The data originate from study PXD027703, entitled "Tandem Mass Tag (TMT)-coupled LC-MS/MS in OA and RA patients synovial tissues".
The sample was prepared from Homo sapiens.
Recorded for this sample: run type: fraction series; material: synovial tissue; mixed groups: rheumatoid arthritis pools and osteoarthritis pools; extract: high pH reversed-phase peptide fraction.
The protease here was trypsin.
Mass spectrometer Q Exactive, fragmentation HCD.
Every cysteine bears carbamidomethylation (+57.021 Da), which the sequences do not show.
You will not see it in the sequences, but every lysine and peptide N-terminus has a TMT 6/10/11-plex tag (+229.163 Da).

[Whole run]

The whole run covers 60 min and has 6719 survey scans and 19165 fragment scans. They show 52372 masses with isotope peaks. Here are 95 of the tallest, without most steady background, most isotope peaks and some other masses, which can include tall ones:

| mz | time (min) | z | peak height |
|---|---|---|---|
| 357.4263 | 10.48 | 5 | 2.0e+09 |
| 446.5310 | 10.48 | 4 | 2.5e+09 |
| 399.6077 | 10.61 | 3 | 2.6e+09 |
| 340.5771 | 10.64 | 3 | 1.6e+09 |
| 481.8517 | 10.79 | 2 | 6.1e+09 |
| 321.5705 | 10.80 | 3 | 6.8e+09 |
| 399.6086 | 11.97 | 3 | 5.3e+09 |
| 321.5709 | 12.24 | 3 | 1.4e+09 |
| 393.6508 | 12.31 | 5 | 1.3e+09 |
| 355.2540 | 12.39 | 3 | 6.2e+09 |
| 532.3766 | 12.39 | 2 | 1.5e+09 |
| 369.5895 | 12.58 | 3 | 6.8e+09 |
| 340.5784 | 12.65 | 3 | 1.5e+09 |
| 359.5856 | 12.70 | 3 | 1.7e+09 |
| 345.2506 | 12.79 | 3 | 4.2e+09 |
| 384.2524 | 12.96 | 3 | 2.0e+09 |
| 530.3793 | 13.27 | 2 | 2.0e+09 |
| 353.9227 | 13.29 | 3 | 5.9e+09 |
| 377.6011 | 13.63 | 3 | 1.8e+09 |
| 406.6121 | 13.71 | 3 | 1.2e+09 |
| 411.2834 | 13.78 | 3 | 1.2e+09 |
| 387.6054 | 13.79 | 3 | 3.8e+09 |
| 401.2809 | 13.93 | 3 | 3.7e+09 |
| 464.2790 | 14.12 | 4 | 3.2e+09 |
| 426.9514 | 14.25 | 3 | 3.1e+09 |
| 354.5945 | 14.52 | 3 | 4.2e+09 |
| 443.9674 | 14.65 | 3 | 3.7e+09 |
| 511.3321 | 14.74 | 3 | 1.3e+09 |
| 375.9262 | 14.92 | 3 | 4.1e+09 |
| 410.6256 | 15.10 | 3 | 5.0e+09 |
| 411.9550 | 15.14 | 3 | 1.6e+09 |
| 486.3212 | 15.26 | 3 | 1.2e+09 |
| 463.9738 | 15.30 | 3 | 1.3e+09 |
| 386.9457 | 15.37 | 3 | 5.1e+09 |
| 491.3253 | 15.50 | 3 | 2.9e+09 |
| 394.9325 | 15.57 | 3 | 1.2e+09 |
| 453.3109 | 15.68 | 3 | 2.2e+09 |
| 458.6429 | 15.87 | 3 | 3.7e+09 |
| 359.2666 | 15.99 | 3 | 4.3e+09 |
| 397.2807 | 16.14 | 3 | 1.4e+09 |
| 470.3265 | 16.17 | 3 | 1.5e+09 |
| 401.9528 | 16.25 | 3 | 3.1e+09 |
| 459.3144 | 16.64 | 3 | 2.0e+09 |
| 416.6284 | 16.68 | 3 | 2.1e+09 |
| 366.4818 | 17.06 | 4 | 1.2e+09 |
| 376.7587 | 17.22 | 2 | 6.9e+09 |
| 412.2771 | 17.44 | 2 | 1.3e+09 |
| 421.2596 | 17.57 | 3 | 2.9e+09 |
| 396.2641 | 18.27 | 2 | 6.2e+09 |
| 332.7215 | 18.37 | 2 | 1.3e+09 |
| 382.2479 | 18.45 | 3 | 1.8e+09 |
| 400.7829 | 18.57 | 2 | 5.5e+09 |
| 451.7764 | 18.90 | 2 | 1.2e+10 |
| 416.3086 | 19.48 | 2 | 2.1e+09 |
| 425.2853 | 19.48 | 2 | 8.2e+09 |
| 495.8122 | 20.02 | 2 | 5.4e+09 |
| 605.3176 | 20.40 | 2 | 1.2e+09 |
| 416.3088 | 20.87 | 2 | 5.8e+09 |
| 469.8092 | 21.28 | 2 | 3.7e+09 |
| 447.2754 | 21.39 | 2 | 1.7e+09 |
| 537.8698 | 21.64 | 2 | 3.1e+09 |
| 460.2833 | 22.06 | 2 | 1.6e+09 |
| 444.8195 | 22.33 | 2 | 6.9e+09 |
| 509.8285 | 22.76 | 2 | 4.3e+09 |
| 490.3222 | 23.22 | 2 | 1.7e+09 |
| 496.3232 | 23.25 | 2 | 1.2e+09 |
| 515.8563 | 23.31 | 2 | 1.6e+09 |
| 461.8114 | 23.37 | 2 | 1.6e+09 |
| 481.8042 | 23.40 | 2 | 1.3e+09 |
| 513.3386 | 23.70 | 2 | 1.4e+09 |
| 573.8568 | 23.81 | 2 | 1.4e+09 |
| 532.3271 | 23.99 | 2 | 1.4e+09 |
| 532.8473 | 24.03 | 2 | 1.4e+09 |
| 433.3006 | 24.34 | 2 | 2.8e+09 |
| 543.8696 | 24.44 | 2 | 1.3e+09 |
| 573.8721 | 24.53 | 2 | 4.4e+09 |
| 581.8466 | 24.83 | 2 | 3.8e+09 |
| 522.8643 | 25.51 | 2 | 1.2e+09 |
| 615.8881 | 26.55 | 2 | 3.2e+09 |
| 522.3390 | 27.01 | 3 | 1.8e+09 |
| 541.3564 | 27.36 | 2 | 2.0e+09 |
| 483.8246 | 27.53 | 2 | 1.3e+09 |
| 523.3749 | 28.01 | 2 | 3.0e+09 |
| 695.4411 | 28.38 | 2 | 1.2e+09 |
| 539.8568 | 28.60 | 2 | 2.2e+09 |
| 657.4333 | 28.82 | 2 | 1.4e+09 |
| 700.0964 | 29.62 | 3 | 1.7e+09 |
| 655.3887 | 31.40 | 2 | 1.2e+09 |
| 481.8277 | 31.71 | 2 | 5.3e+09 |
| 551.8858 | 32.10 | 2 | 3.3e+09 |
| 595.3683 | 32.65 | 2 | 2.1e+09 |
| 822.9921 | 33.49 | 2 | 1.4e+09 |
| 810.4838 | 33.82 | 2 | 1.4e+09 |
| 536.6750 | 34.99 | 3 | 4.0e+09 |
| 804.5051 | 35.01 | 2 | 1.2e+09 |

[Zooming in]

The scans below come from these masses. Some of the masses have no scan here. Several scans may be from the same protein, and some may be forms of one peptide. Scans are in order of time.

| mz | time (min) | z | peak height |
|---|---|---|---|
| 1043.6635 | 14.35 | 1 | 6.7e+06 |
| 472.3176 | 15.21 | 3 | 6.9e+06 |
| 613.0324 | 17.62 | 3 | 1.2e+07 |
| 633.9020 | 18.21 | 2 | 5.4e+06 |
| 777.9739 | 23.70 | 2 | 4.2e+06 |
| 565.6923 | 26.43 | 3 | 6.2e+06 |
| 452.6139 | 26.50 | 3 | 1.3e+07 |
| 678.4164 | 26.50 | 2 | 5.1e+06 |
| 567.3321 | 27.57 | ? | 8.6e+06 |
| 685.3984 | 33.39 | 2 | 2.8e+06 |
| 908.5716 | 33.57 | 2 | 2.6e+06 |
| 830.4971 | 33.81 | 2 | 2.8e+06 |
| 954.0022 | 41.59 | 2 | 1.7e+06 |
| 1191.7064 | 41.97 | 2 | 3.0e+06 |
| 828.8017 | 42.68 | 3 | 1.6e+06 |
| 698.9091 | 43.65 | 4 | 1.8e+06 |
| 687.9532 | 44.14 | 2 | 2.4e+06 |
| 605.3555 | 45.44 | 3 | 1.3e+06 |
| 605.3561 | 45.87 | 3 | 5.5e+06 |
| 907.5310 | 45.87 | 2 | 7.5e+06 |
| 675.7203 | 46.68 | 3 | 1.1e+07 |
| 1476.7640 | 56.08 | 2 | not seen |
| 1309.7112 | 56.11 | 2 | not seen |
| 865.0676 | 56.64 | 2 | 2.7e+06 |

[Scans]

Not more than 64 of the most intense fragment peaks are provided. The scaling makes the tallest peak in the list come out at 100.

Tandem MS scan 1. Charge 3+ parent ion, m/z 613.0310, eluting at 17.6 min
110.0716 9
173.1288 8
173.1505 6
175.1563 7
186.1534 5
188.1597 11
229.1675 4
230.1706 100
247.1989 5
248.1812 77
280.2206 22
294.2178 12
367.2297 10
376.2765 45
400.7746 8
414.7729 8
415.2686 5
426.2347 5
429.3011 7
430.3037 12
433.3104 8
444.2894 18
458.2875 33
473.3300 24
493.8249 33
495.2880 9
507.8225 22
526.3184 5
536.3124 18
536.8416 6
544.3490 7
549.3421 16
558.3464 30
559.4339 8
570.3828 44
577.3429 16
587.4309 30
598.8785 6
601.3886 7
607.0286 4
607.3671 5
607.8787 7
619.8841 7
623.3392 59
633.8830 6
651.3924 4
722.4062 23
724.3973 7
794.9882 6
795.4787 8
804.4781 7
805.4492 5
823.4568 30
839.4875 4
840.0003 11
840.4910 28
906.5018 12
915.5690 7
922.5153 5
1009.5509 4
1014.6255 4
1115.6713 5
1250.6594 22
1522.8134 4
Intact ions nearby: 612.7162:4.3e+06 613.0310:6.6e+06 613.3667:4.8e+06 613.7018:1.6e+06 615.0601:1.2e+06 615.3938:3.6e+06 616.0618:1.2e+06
What it could be: unassigned

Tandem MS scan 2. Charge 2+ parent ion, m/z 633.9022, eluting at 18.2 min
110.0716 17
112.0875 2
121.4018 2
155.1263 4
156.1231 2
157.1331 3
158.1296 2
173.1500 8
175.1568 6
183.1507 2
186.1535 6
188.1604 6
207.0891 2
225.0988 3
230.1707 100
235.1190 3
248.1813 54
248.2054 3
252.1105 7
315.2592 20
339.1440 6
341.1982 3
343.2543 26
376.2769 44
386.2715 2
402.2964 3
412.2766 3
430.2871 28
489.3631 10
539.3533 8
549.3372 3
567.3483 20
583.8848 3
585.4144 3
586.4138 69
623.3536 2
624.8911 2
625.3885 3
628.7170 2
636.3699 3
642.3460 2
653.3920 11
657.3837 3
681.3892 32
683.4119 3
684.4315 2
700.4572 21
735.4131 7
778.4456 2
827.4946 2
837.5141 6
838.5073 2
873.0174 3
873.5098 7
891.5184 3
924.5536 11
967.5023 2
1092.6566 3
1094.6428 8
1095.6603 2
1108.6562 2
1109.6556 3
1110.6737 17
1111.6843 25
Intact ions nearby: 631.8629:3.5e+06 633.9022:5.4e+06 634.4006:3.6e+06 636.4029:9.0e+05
What it could be:
* LSHNPLK (prob. 99%)
Source protein: Chondroadherin (CHAD, O15335)
Peak assignments: 376.2769 y1; 489.3631 y2; 586.4138 y3; 700.4572 y4; 837.5141 y5; 924.5536 y6; 343.2543 b1; 430.2871 b2; 567.3483 b3; 681.3892 b4; 341.1982 b4++; 778.4456 b5; 891.5184 b6; 412.2766 b2-H2O; 549.3372 b3-H2O; 873.5098 b6-H2O; 315.2592 a1; 402.2964 a2; 539.3533 a3; 653.3920 a4; 624.8911 prec-H2O++; 625.3885 prec-NH3++; 207.0891 int(SH-H2O); 225.0988 int(SH); 252.1105 int(HN); 339.1440 int(SHN); 110.0716 Imm-H; 230.1707 intact tag

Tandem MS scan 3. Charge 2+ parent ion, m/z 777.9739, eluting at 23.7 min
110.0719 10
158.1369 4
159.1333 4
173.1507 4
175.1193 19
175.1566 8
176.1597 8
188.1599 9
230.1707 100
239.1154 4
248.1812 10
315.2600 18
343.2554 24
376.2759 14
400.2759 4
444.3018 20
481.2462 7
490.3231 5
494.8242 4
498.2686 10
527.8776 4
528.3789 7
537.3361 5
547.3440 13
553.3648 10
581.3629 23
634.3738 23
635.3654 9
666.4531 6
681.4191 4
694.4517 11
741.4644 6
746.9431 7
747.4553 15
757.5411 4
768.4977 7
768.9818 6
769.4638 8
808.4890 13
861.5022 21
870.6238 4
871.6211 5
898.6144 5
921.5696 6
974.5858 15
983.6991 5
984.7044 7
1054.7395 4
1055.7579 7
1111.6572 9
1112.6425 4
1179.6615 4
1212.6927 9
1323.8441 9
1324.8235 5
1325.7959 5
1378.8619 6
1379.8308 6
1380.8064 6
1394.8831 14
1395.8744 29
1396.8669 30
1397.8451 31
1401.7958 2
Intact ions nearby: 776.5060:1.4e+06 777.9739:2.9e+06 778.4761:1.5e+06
What it could be:
* LTHLNLSGNK (prob. 99%)
Source protein: Acidic leucine-rich nuclear phosphoprotein 32 family member B (ANP32B, Q92688) (or a close relative)
Peak assignments: 376.2759 y1; 490.3231 y2; 547.3440 y3; 634.3738 y4; 747.4553 y5; 861.5022 y6; 974.5858 y7; 1111.6572 y8; 1212.6927 y9; 343.2554 b1; 444.3018 b2; 581.3629 b3; 694.4517 b4; 808.4890 b5; 921.5696 b6; 1179.6615 b9; 315.2600 a1; 553.3648 a3; 666.4531 a4; 768.9818 prec-H2O++; 769.4638 prec-NH3++; 110.0719 Imm-H; 230.1707 intact tag

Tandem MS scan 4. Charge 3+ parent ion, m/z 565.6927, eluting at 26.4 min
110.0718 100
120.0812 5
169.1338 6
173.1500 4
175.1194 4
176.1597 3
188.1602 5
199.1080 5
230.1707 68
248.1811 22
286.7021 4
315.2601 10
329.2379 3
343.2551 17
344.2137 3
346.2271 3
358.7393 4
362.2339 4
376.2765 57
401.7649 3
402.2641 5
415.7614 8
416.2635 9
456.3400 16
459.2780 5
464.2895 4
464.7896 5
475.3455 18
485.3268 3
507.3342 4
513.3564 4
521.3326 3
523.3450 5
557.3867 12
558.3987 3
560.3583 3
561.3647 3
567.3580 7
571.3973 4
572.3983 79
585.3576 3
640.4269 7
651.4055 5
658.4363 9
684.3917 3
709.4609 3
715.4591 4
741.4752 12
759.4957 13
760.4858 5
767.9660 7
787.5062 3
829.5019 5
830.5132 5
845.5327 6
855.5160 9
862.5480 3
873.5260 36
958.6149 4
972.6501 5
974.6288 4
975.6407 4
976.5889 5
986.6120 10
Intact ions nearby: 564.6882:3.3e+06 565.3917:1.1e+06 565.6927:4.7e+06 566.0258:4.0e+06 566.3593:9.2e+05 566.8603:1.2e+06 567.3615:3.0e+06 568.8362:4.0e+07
What it could be:
* IITTTNLHPVK (prob. 99%)
Source protein: Ankyrin repeat and MYND domain-containing protein 2 (ANKMY2, Q8IV38)
Peak assignments: 376.2765 y1; 475.3455 y2; 572.3983 y3; 286.7021 y3++; 709.4609 y4; 343.2551 b1; 456.3400 b2; 557.3867 b3; 658.4363 b4; 873.5260 b6; 986.6120 b7; 640.4269 b4-H2O; 741.4752 b5-H2O; 855.5160 b6-H2O; 315.2601 a1; 845.5327 a6; 958.6149 a7; 110.0718 Imm-H; 230.1707 intact tag

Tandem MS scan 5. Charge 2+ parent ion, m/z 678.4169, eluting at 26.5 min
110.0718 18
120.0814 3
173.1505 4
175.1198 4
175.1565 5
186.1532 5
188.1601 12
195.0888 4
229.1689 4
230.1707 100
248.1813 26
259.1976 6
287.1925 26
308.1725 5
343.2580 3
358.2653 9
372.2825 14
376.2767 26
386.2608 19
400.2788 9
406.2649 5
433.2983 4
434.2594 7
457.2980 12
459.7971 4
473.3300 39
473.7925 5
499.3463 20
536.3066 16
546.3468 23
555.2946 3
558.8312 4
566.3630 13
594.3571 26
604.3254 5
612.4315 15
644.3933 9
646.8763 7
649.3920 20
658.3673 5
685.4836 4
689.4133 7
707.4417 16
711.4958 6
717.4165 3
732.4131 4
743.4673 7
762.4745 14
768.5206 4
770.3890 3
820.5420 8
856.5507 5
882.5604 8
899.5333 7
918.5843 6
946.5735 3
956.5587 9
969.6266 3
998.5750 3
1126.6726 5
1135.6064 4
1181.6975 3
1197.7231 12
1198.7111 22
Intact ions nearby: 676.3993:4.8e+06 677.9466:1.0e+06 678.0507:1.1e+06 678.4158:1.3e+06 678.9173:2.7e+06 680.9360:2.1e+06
What it could be:
* GIGHLLCK (prob. 99%)
Source protein: D-glutamate cyclase, mitochondrial (DGLUCY, Q7Z3D6)
Peak assignments: 376.2767 y1; 536.3066 y2; 649.3920 y3; 762.4745 y4; 899.5333 y5; 956.5587 y6; 287.1925 b1; 400.2788 b2; 457.2980 b3; 594.3571 b4; 707.4417 b5; 358.2653 y1-H2O; 259.1976 a1; 372.2825 a2; 566.3630 a4; 308.1725 int(IGH); 110.0718 Imm-H; 230.1707 intact tag

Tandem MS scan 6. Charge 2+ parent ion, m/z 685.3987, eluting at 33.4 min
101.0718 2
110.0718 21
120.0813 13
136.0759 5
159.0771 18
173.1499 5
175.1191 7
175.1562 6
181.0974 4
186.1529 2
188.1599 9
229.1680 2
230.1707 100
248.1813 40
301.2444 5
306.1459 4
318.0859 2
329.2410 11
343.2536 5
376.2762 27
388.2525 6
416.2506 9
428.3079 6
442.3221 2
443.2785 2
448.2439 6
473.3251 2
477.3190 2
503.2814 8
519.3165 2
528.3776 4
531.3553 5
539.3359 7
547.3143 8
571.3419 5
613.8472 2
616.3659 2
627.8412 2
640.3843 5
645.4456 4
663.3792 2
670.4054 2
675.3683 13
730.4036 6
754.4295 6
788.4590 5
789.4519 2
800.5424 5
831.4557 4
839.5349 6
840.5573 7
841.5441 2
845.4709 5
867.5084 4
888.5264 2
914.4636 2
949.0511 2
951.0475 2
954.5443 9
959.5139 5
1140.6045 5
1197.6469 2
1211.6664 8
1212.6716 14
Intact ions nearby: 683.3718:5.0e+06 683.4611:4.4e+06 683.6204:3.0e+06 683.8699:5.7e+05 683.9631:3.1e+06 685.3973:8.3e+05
What it could be:
* WSLNTYK (prob. 99%)
Source protein: Arfaptin-1 (ARFIP1, P53367)
Peak assignments: 376.2762 y1; 539.3359 y2; 640.3843 y3; 754.4295 y4; 867.5084 y5; 954.5443 y6; 416.2506 b1; 503.2814 b2; 616.3659 b3; 730.4036 b4; 831.4557 b5; 388.2525 a1; 136.0759 Imm-Y; 230.1707 intact tag

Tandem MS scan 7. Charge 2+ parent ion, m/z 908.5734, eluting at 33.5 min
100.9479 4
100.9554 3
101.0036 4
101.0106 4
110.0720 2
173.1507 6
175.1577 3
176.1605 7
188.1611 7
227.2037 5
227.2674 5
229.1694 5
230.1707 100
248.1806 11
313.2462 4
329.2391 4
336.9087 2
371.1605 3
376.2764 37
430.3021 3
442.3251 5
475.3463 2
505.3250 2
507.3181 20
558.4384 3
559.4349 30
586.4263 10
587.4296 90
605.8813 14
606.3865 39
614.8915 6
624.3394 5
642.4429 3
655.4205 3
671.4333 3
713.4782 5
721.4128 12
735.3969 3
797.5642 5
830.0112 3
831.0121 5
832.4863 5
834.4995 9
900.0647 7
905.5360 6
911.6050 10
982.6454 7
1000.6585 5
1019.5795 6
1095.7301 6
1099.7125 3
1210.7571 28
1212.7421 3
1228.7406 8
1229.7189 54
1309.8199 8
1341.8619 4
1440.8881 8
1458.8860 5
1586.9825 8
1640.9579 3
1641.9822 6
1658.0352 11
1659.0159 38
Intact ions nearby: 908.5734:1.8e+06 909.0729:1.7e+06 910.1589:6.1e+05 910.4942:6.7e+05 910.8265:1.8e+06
What it could be:
* KPLNALDVMK (prob. 99%)
Source protein: Synaptopodin-2 (SYNPO2, Q9UMS6)
Peak assignments: 376.2764 y1; 507.3181 y2; 606.3865 y3; 721.4128 y4; 834.4995 y5; 905.5360 y6; 1019.5795 y7; 1229.7189 y9; 587.4296 b1; 797.5642 b3; 911.6050 b4; 982.6454 b5; 1095.7301 b6; 1210.7571 b7; 605.8813 b7++; 1309.8199 b8; 655.4205 b8++; 559.4349 a1; 900.0647 prec-NH3++; 624.3394 int(PLNALD); 230.1707 intact tag

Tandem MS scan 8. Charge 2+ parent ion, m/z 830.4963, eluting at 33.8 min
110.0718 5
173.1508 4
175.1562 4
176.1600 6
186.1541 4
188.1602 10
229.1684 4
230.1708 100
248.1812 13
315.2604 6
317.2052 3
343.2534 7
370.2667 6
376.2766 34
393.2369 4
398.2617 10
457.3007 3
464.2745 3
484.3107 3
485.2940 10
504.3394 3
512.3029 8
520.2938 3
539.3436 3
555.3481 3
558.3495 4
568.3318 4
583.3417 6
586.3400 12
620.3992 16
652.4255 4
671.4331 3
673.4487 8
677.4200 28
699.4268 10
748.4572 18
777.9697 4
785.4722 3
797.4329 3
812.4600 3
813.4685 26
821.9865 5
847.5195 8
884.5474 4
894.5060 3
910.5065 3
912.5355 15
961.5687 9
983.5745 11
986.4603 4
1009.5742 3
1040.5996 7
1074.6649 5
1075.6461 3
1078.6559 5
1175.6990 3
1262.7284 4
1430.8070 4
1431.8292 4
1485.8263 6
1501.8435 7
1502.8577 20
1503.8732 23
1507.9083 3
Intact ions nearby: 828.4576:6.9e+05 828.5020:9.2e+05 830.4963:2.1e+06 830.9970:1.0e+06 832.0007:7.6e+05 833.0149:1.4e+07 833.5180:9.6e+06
What it could be:
* PASTLNVAGPFK (prob. 99%)
Source protein: Synaptopodin-2 (SYNPO2, Q9UMS6)
Peak assignments: 376.2766 y1; 620.3992 y3; 677.4200 y4; 748.4572 y5; 847.5195 y6; 961.5687 y7; 1074.6649 y8; 1175.6990 y9; 1262.7284 y10; 398.2617 b2; 485.2940 b3; 586.3400 b4; 699.4268 b5; 813.4685 b6; 912.5355 b7; 983.5745 b8; 1040.5996 b9; 568.3318 b4-H2O; 370.2667 a2; 457.3007 a3; 558.3495 a4; 671.4331 a5; 785.4722 a6; 884.5474 a7; 821.9865 prec-NH3++; 230.1708 intact tag

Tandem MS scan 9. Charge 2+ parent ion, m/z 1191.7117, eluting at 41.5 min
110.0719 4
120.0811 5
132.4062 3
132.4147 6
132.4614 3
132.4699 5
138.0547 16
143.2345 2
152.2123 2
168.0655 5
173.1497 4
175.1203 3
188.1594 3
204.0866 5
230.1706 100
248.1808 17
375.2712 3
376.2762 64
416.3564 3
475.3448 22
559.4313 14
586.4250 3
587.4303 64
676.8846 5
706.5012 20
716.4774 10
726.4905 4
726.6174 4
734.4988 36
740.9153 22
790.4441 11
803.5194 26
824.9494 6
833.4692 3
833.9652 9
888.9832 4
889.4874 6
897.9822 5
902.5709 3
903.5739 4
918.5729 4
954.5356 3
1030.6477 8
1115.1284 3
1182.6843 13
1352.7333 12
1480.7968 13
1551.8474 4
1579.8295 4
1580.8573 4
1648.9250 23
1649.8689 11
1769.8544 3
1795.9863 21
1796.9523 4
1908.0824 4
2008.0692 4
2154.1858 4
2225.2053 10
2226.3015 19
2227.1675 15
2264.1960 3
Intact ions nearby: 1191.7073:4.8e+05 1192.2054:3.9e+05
What it could be:
* KFPSGTFEQVSQLVK (prob. 99%)
Source protein: Vitamin D-binding protein (GC, P02774)
Peak assignments: 376.2762 y1; 475.3448 y2; 716.4774 y4; 803.5194 y5; 902.5709 y6; 1030.6477 y7; 1551.8474 y12; 1648.9250 y13; 824.9494 y13++; 1795.9863 y14; 587.4303 b1; 734.4988 b2; 918.5729 b4; 676.8846 b8++; 1480.7968 b9; 740.9153 b9++; 790.4441 b10++; 833.9652 b11++; 897.9822 b12++; 1908.0824 b13; 954.5356 b13++; 1649.8689 b11-NH3; 888.9832 b12-H2O++; 889.4874 b12-NH3++; 559.4313 a1; 706.5012 a2; 1182.6843 prec-H2O++; 120.0811 Imm-F; 230.1706 intact tag

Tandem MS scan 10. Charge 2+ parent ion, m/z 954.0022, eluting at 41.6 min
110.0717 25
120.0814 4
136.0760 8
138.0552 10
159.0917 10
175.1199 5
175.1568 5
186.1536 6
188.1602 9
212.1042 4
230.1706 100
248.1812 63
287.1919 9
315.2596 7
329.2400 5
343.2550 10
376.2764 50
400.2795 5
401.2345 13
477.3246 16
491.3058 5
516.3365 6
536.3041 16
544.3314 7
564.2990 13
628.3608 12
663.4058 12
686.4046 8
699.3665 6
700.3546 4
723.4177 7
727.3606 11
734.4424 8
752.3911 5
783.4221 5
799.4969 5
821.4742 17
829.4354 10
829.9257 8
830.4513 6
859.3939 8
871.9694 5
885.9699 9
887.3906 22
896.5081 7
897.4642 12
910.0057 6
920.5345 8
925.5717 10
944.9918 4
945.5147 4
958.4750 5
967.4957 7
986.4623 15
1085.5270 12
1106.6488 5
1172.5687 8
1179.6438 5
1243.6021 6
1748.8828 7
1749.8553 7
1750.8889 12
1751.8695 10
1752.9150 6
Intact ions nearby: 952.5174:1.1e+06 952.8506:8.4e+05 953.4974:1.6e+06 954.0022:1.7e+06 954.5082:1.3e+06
What it could be:
* GNYYCVVSAWTK isolated at M+1 (prob. 99%)
Source protein: Prostaglandin F2 receptor negative regulator (PTGFRN, Q9P2B2)
Peak assignments: 376.2764 y1; 477.3246 y2; 663.4058 y3; 734.4424 y4; 821.4742 y5; 920.5345 y6; 1179.6438 y8; 287.1919 b1; 401.2345 b2; 564.2990 b3; 727.3606 b4; 887.3906 b5; 986.4623 b6; 1085.5270 b7; 1172.5687 b8; 1243.6021 b9; 536.3041 a3; 699.3665 a4; 859.3939 a5; 944.9918 prec-NH3++; 136.0760 Imm-Y; 159.0917 Imm-W; 230.1706 intact tag

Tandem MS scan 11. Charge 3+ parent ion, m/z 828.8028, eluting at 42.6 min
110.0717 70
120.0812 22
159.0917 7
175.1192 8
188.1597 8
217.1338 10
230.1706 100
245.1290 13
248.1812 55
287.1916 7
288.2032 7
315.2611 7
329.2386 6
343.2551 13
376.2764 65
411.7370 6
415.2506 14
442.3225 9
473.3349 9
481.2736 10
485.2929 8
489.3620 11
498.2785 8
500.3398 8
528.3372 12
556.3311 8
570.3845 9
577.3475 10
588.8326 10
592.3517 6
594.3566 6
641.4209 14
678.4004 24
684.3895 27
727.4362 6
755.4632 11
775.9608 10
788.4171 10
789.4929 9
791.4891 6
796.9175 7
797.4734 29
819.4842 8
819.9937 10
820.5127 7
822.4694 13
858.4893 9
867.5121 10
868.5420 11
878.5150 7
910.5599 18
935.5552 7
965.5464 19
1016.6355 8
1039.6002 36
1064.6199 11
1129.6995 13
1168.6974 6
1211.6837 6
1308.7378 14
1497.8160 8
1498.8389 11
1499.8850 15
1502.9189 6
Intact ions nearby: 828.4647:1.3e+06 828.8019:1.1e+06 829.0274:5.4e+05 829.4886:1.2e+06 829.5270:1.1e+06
What it could be:
* PSAAQLLEHPFVSSITSNK (prob. 99%)
Source protein: Serine/threonine-protein kinase 10 (STK10, O94804)
Peak assignments: 376.2764 y1; 577.3475 y3; 678.4004 y4; 791.4891 y5; 878.5150 y6; 965.5464 y7; 1064.6199 y8; 1211.6837 y9; 1308.7378 y10; 485.2929 b3; 556.3311 b4; 684.3895 b5; 797.4734 b6; 910.5599 b7; 1039.6002 b8; 588.8326 b9++; 528.3372 a4; 217.1338 int(PF-CO); 245.1290 int(PF); 110.0717 Imm-H; 120.0812 Imm-F; 230.1706 intact tag

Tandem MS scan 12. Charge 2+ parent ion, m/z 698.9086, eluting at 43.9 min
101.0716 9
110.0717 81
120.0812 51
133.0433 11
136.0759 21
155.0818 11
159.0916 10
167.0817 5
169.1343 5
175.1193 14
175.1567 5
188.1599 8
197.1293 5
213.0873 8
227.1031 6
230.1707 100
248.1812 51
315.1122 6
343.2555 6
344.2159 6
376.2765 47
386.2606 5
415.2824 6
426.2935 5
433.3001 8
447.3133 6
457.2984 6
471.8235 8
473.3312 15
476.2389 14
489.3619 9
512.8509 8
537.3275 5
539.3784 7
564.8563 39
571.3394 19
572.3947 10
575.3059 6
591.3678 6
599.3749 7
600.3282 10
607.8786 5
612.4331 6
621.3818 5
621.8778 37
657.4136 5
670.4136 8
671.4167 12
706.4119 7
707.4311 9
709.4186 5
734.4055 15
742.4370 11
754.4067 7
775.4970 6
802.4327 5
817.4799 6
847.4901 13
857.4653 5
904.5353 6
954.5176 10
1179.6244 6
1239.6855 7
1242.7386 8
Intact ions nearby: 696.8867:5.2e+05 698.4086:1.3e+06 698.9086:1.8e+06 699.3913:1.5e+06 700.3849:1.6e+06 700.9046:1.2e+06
What it could be:
* MDVLNAFK isolated at M+1 (prob. 45%)
Source protein: Prostaglandin F2 receptor negative regulator (PTGFRN, Q9P2B2), if the peptide is right
Peak assignments: 376.2765 y1; 476.2389 b2; 575.3059 b3; 802.4327 b5; 120.0812 Imm-F; 230.1707 intact tag

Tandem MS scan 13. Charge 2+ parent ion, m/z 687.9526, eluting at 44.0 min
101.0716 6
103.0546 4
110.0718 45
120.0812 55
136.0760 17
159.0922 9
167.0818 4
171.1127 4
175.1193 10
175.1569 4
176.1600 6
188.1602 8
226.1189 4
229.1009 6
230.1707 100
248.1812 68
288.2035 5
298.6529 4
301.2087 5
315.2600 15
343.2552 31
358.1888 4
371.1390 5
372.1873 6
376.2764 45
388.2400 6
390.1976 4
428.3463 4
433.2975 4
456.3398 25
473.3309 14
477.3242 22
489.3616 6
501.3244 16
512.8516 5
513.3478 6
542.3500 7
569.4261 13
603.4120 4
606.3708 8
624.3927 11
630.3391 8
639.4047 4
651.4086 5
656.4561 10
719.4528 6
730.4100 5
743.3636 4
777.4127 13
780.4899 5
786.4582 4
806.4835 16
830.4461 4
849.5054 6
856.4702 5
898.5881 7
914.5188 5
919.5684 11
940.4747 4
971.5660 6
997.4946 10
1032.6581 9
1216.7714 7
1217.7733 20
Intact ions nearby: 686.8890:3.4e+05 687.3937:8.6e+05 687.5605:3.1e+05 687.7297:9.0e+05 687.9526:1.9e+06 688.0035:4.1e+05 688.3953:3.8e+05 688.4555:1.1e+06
What it could be:
* LLLSLETK (prob. 99%)
Source protein: Dysferlin (DYSF, O75923)
Peak assignments: 376.2764 y1; 477.3242 y2; 606.3708 y3; 719.4528 y4; 806.4835 y5; 919.5684 y6; 1032.6581 y7; 343.2552 b1; 456.3398 b2; 569.4261 b3; 656.4561 b4; 898.5881 b6; 315.2600 a1; 428.3463 a2; 230.1707 intact tag

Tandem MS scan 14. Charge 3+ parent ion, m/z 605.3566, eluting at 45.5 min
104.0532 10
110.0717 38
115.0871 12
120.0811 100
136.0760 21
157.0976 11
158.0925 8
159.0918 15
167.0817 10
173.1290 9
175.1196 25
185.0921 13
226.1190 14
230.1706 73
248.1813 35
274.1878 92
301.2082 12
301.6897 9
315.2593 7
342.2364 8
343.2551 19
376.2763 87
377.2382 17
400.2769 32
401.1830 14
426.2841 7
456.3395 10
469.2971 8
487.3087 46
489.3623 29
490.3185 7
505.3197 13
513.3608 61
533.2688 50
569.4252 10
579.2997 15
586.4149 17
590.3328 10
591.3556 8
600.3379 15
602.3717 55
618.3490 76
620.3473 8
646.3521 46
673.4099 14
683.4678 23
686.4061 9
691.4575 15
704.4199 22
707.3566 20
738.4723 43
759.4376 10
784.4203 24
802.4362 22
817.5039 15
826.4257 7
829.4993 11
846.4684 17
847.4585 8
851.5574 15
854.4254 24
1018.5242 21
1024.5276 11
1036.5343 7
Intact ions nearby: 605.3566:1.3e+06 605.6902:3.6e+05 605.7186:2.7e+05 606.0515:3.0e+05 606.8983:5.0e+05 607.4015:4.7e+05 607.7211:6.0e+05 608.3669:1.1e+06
What it could be:
* FSDGAFLGVTTLK (prob. 99%)
Source protein: Chondroadherin (CHAD, O15335)
Peak assignments: 376.2763 y1; 489.3623 y2; 691.4575 y4; 377.2382 b1; 579.2997 b3; 707.3566 b5; 854.4254 b6; 1024.5276 b8; 826.4257 a6; 120.0811 Imm-F; 230.1706 intact tag

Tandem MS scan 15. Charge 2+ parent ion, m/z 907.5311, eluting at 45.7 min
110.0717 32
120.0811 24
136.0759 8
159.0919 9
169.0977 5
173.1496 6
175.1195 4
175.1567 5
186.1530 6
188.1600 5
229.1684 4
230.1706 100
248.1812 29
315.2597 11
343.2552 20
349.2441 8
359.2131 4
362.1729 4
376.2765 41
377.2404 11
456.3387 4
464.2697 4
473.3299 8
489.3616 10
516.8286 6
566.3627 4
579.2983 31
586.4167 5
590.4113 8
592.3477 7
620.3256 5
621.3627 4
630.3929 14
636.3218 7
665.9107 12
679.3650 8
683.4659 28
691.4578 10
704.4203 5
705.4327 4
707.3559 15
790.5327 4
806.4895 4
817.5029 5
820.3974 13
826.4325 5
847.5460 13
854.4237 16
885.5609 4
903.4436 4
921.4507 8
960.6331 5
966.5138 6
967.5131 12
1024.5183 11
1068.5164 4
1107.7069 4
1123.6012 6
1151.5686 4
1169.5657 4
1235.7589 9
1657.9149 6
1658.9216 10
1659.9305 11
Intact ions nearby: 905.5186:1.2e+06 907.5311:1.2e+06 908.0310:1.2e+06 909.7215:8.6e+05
The same neutral mass as scan 14, in a different charge state and at about the same time. Recurring here: that scan's b1, b3, b5, b6, y1, y2 and y4.
What it could be:
* FSDGAFLGVTTLK (prob. 99%)
Source protein: Chondroadherin (CHAD, O15335)
Peak assignments: 376.2765 y1; 489.3616 y2; 590.4113 y3; 691.4578 y4; 790.5327 y5; 847.5460 y6; 960.6331 y7; 1107.7069 y8; 1235.7589 y10; 377.2404 b1; 464.2697 b2; 579.2983 b3; 636.3218 b4; 707.3559 b5; 854.4237 b6; 967.5131 b7; 1123.6012 b9; 349.2441 a1; 679.3650 a5; 826.4325 a6; 120.0811 Imm-F; 230.1706 intact tag
Probably co-isolated: EFNAETFTFHADICTLSEK [z=3] - 592.3477 y3; 620.3256 b3; 705.4327 y4; 806.4895 y5; 921.4507 b6; 966.5138 y6; 1068.5164 b7; 1169.5657 b8

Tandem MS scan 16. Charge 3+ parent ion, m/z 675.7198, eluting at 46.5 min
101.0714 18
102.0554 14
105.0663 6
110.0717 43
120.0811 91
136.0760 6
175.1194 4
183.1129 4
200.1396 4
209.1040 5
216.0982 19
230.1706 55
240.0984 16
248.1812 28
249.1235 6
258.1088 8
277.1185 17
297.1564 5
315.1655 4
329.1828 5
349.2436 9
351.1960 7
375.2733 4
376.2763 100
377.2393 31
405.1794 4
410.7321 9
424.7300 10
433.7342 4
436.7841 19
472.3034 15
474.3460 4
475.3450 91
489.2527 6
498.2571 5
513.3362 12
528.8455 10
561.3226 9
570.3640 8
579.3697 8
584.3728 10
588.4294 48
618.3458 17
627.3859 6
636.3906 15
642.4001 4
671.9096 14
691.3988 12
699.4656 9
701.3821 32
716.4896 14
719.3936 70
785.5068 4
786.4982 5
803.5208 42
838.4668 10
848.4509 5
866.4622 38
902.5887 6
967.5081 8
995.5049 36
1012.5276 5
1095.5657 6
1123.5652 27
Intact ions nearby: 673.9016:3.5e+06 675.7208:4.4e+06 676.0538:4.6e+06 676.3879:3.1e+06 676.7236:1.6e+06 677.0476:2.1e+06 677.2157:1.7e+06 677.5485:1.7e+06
Compared with scan 9, this peptide measures about 357.27 Da lighter. Shared peaks include that scan's y1, y2, y4, y5 and y6.
What it could be:
* FPSGTFEQVSQLVK (prob. 99%)
Source protein: Vitamin D-binding protein (GC, P02774)
Peak assignments: 376.2763 y1; 475.3450 y2; 588.4294 y3; 716.4896 y4; 803.5208 y5; 902.5887 y6; 377.2393 b1; 561.3226 b3; 618.3458 b4; 719.3936 b5; 866.4622 b6; 995.5049 b7; 1123.5652 b8; 699.4656 y4-NH3; 785.5068 y5-H2O; 786.4982 y5-NH3; 701.3821 b5-H2O; 848.4509 b6-H2O; 349.2436 a1; 691.3988 a5; 838.4668 a6; 967.5081 a7; 1095.5657 a8; 216.0982 int(SQ); 240.0984 int(EQ-H2O); 249.1235 int(TF); 258.1088 int(EQ); 277.1185 int(FE); 297.1564 int(QVS-H2O); 315.1655 int(QVS); 329.1828 int(SQL); 405.1794 int(FEQ); 101.0714 Imm-Q; 102.0554 Imm-E; 120.0811 Imm-F; 230.1706 intact tag

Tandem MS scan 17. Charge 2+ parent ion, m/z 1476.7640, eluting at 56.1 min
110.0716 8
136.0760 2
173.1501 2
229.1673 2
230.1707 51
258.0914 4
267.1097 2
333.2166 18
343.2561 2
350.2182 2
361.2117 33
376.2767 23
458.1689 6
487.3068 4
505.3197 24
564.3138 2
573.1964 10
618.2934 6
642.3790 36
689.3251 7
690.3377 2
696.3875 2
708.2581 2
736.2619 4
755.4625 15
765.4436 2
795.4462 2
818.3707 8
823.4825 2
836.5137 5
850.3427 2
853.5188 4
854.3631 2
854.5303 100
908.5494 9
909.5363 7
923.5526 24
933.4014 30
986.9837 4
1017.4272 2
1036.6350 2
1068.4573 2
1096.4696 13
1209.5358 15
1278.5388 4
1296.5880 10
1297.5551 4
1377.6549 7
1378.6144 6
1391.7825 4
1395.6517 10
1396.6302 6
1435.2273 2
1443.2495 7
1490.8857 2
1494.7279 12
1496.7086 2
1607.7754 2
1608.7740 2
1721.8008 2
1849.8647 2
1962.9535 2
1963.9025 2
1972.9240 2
What it could be: unidentified

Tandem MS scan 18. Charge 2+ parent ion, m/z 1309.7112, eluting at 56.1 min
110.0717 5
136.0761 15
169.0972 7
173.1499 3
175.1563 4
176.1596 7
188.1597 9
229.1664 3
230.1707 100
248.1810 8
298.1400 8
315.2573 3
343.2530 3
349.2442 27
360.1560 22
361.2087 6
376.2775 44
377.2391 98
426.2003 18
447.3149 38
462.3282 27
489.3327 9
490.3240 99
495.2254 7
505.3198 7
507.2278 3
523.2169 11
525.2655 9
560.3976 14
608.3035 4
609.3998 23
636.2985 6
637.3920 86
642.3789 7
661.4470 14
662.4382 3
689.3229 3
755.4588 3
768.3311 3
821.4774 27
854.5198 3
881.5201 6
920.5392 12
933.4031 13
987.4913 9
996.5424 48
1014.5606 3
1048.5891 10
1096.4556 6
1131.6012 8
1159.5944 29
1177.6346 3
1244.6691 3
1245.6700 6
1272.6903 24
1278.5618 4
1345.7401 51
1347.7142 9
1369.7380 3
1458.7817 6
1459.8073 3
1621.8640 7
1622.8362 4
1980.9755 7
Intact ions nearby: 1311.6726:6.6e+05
What it could be:
* FIFPFDYLPAEQVCTIAK isolated at M+1 (prob. 99%)
Source protein: Dysferlin (DYSF, O75923)
Peak assignments: 376.2775 y1; 447.3149 y2; 560.3976 y3; 661.4470 y4; 821.4774 y5; 920.5392 y6; 1048.5891 y7; 1177.6346 y8; 1345.7401 y10; 1621.8640 y12; 377.2391 b1; 490.3240 b2; 637.3920 b3; 881.5201 b5; 996.5424 b6; 1159.5944 b7; 1272.6903 b8; 1369.7380 b9; 349.2442 a1; 462.3282 a2; 609.3998 a3; 169.0972 int(PA); 298.1400 int(PAE); 360.1560 int(PFD); 426.2003 int(PAEQ); 507.2278 int(FPFD); 523.2169 int(PFDY); 525.2655 int(PAEQV); 136.0761 Imm-Y; 230.1707 intact tag

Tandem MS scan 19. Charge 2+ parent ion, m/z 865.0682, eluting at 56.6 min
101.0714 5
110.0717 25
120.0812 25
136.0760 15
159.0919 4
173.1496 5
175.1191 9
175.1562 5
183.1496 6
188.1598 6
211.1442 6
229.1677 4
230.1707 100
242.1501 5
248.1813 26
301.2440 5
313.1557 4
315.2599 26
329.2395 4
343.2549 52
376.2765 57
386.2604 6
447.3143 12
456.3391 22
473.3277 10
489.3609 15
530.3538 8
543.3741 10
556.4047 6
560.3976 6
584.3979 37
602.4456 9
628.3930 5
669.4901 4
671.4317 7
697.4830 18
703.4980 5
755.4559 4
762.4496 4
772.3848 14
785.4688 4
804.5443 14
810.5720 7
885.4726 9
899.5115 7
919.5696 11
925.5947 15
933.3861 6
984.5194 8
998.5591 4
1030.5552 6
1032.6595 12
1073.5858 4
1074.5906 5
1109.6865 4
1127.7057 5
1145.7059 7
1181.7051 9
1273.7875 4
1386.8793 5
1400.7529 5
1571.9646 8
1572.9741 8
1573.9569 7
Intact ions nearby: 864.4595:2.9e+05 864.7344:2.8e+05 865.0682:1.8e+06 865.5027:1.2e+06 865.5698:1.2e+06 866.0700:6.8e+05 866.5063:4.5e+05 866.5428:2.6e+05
What it could be:
* LLQIIDTTLLK (prob. 99%)
Source protein: Vam6/Vps39-like protein (VPS39, Q96JC1)
Peak assignments: 376.2765 y1; 489.3609 y2; 602.4456 y3; 703.4980 y4; 804.5443 y5; 919.5696 y6; 1032.6595 y7; 1273.7875 y9; 1386.8793 y10; 343.2549 b1; 456.3391 b2; 584.3979 b3; 697.4830 b4; 810.5720 b5; 925.5947 b6; 628.3930 y9-H2O++; 1109.6865 b8-H2O; 315.2599 a1; 556.4047 a3; 669.4901 a4; 242.1501 int(LQ); 101.0714 Imm-Q; 230.1707 intact tag

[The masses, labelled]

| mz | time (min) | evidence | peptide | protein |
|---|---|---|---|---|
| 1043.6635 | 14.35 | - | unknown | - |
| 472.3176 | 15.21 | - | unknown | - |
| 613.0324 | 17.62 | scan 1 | unknown | - |
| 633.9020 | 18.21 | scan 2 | LSHNPLK | CHAD |
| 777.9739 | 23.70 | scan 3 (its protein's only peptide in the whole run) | LTHLNLSGNK | ANP32B (or a close relative) (rests on one peptide) |
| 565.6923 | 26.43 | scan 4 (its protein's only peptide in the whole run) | IITTTNLHPVK | ANKMY2 (rests on one peptide) |
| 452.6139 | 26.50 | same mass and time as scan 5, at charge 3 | GIGHLLCK | DGLUCY |
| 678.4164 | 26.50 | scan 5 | GIGHLLCK | DGLUCY |
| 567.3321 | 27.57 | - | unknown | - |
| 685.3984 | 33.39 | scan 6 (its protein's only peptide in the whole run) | WSLNTYK | ARFIP1 (rests on one peptide) |
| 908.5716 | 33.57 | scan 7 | KPLNALDVMK | SYNPO2 |
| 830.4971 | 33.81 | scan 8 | PASTLNVAGPFK | SYNPO2 |
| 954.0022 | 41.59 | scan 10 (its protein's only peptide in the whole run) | GNYYCVVSAWTK isolated at M+1 | PTGFRN (rests on one peptide) |
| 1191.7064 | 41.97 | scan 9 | KFPSGTFEQVSQLVK | GC |
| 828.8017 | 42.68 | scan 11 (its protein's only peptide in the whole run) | PSAAQLLEHPFVSSITSNK | STK10 (rests on one peptide) |
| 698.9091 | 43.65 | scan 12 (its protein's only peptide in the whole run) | MDVLNAFK isolated at M+1 (only a guess) | PTGFRN, if the peptide is right (rests on one peptide) |
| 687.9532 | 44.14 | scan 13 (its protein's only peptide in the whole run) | LLLSLETK | DYSF (rests on one peptide) |
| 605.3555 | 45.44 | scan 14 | FSDGAFLGVTTLK | CHAD |
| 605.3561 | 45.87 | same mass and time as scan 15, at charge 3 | FSDGAFLGVTTLK | CHAD |
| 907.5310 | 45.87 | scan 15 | FSDGAFLGVTTLK | CHAD |
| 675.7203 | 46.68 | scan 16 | FPSGTFEQVSQLVK | GC |
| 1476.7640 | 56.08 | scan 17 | unknown | - |
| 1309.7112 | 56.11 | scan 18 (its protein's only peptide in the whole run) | FIFPFDYLPAEQVCTIAK isolated at M+1 | DYSF (rests on one peptide) |
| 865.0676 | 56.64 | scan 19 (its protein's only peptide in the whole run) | LLQIIDTTLLK | VPS39 (rests on one peptide) |

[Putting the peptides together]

- Scans 2, 14 and 15: 2 peptides of Chondroadherin (CHAD, O15335). These scans cover residues 226-232 and 259-271 of its 359 residues.
- Scans 7 and 8: 2 peptides of Synaptopodin-2 (SYNPO2, Q9UMS6). These scans cover residues 818-829 and 957-966 of its 1093 residues.
- Scans 9 and 16: 2 peptides of Vitamin D-binding protein (GC, P02774). These scans cover residues 51-65 of its 474 residues.
- Scans 13 and 18: 2 peptides of Dysferlin (DYSF, O75923). These scans cover residues 556-563 and 1871-1888 of its 2080 residues.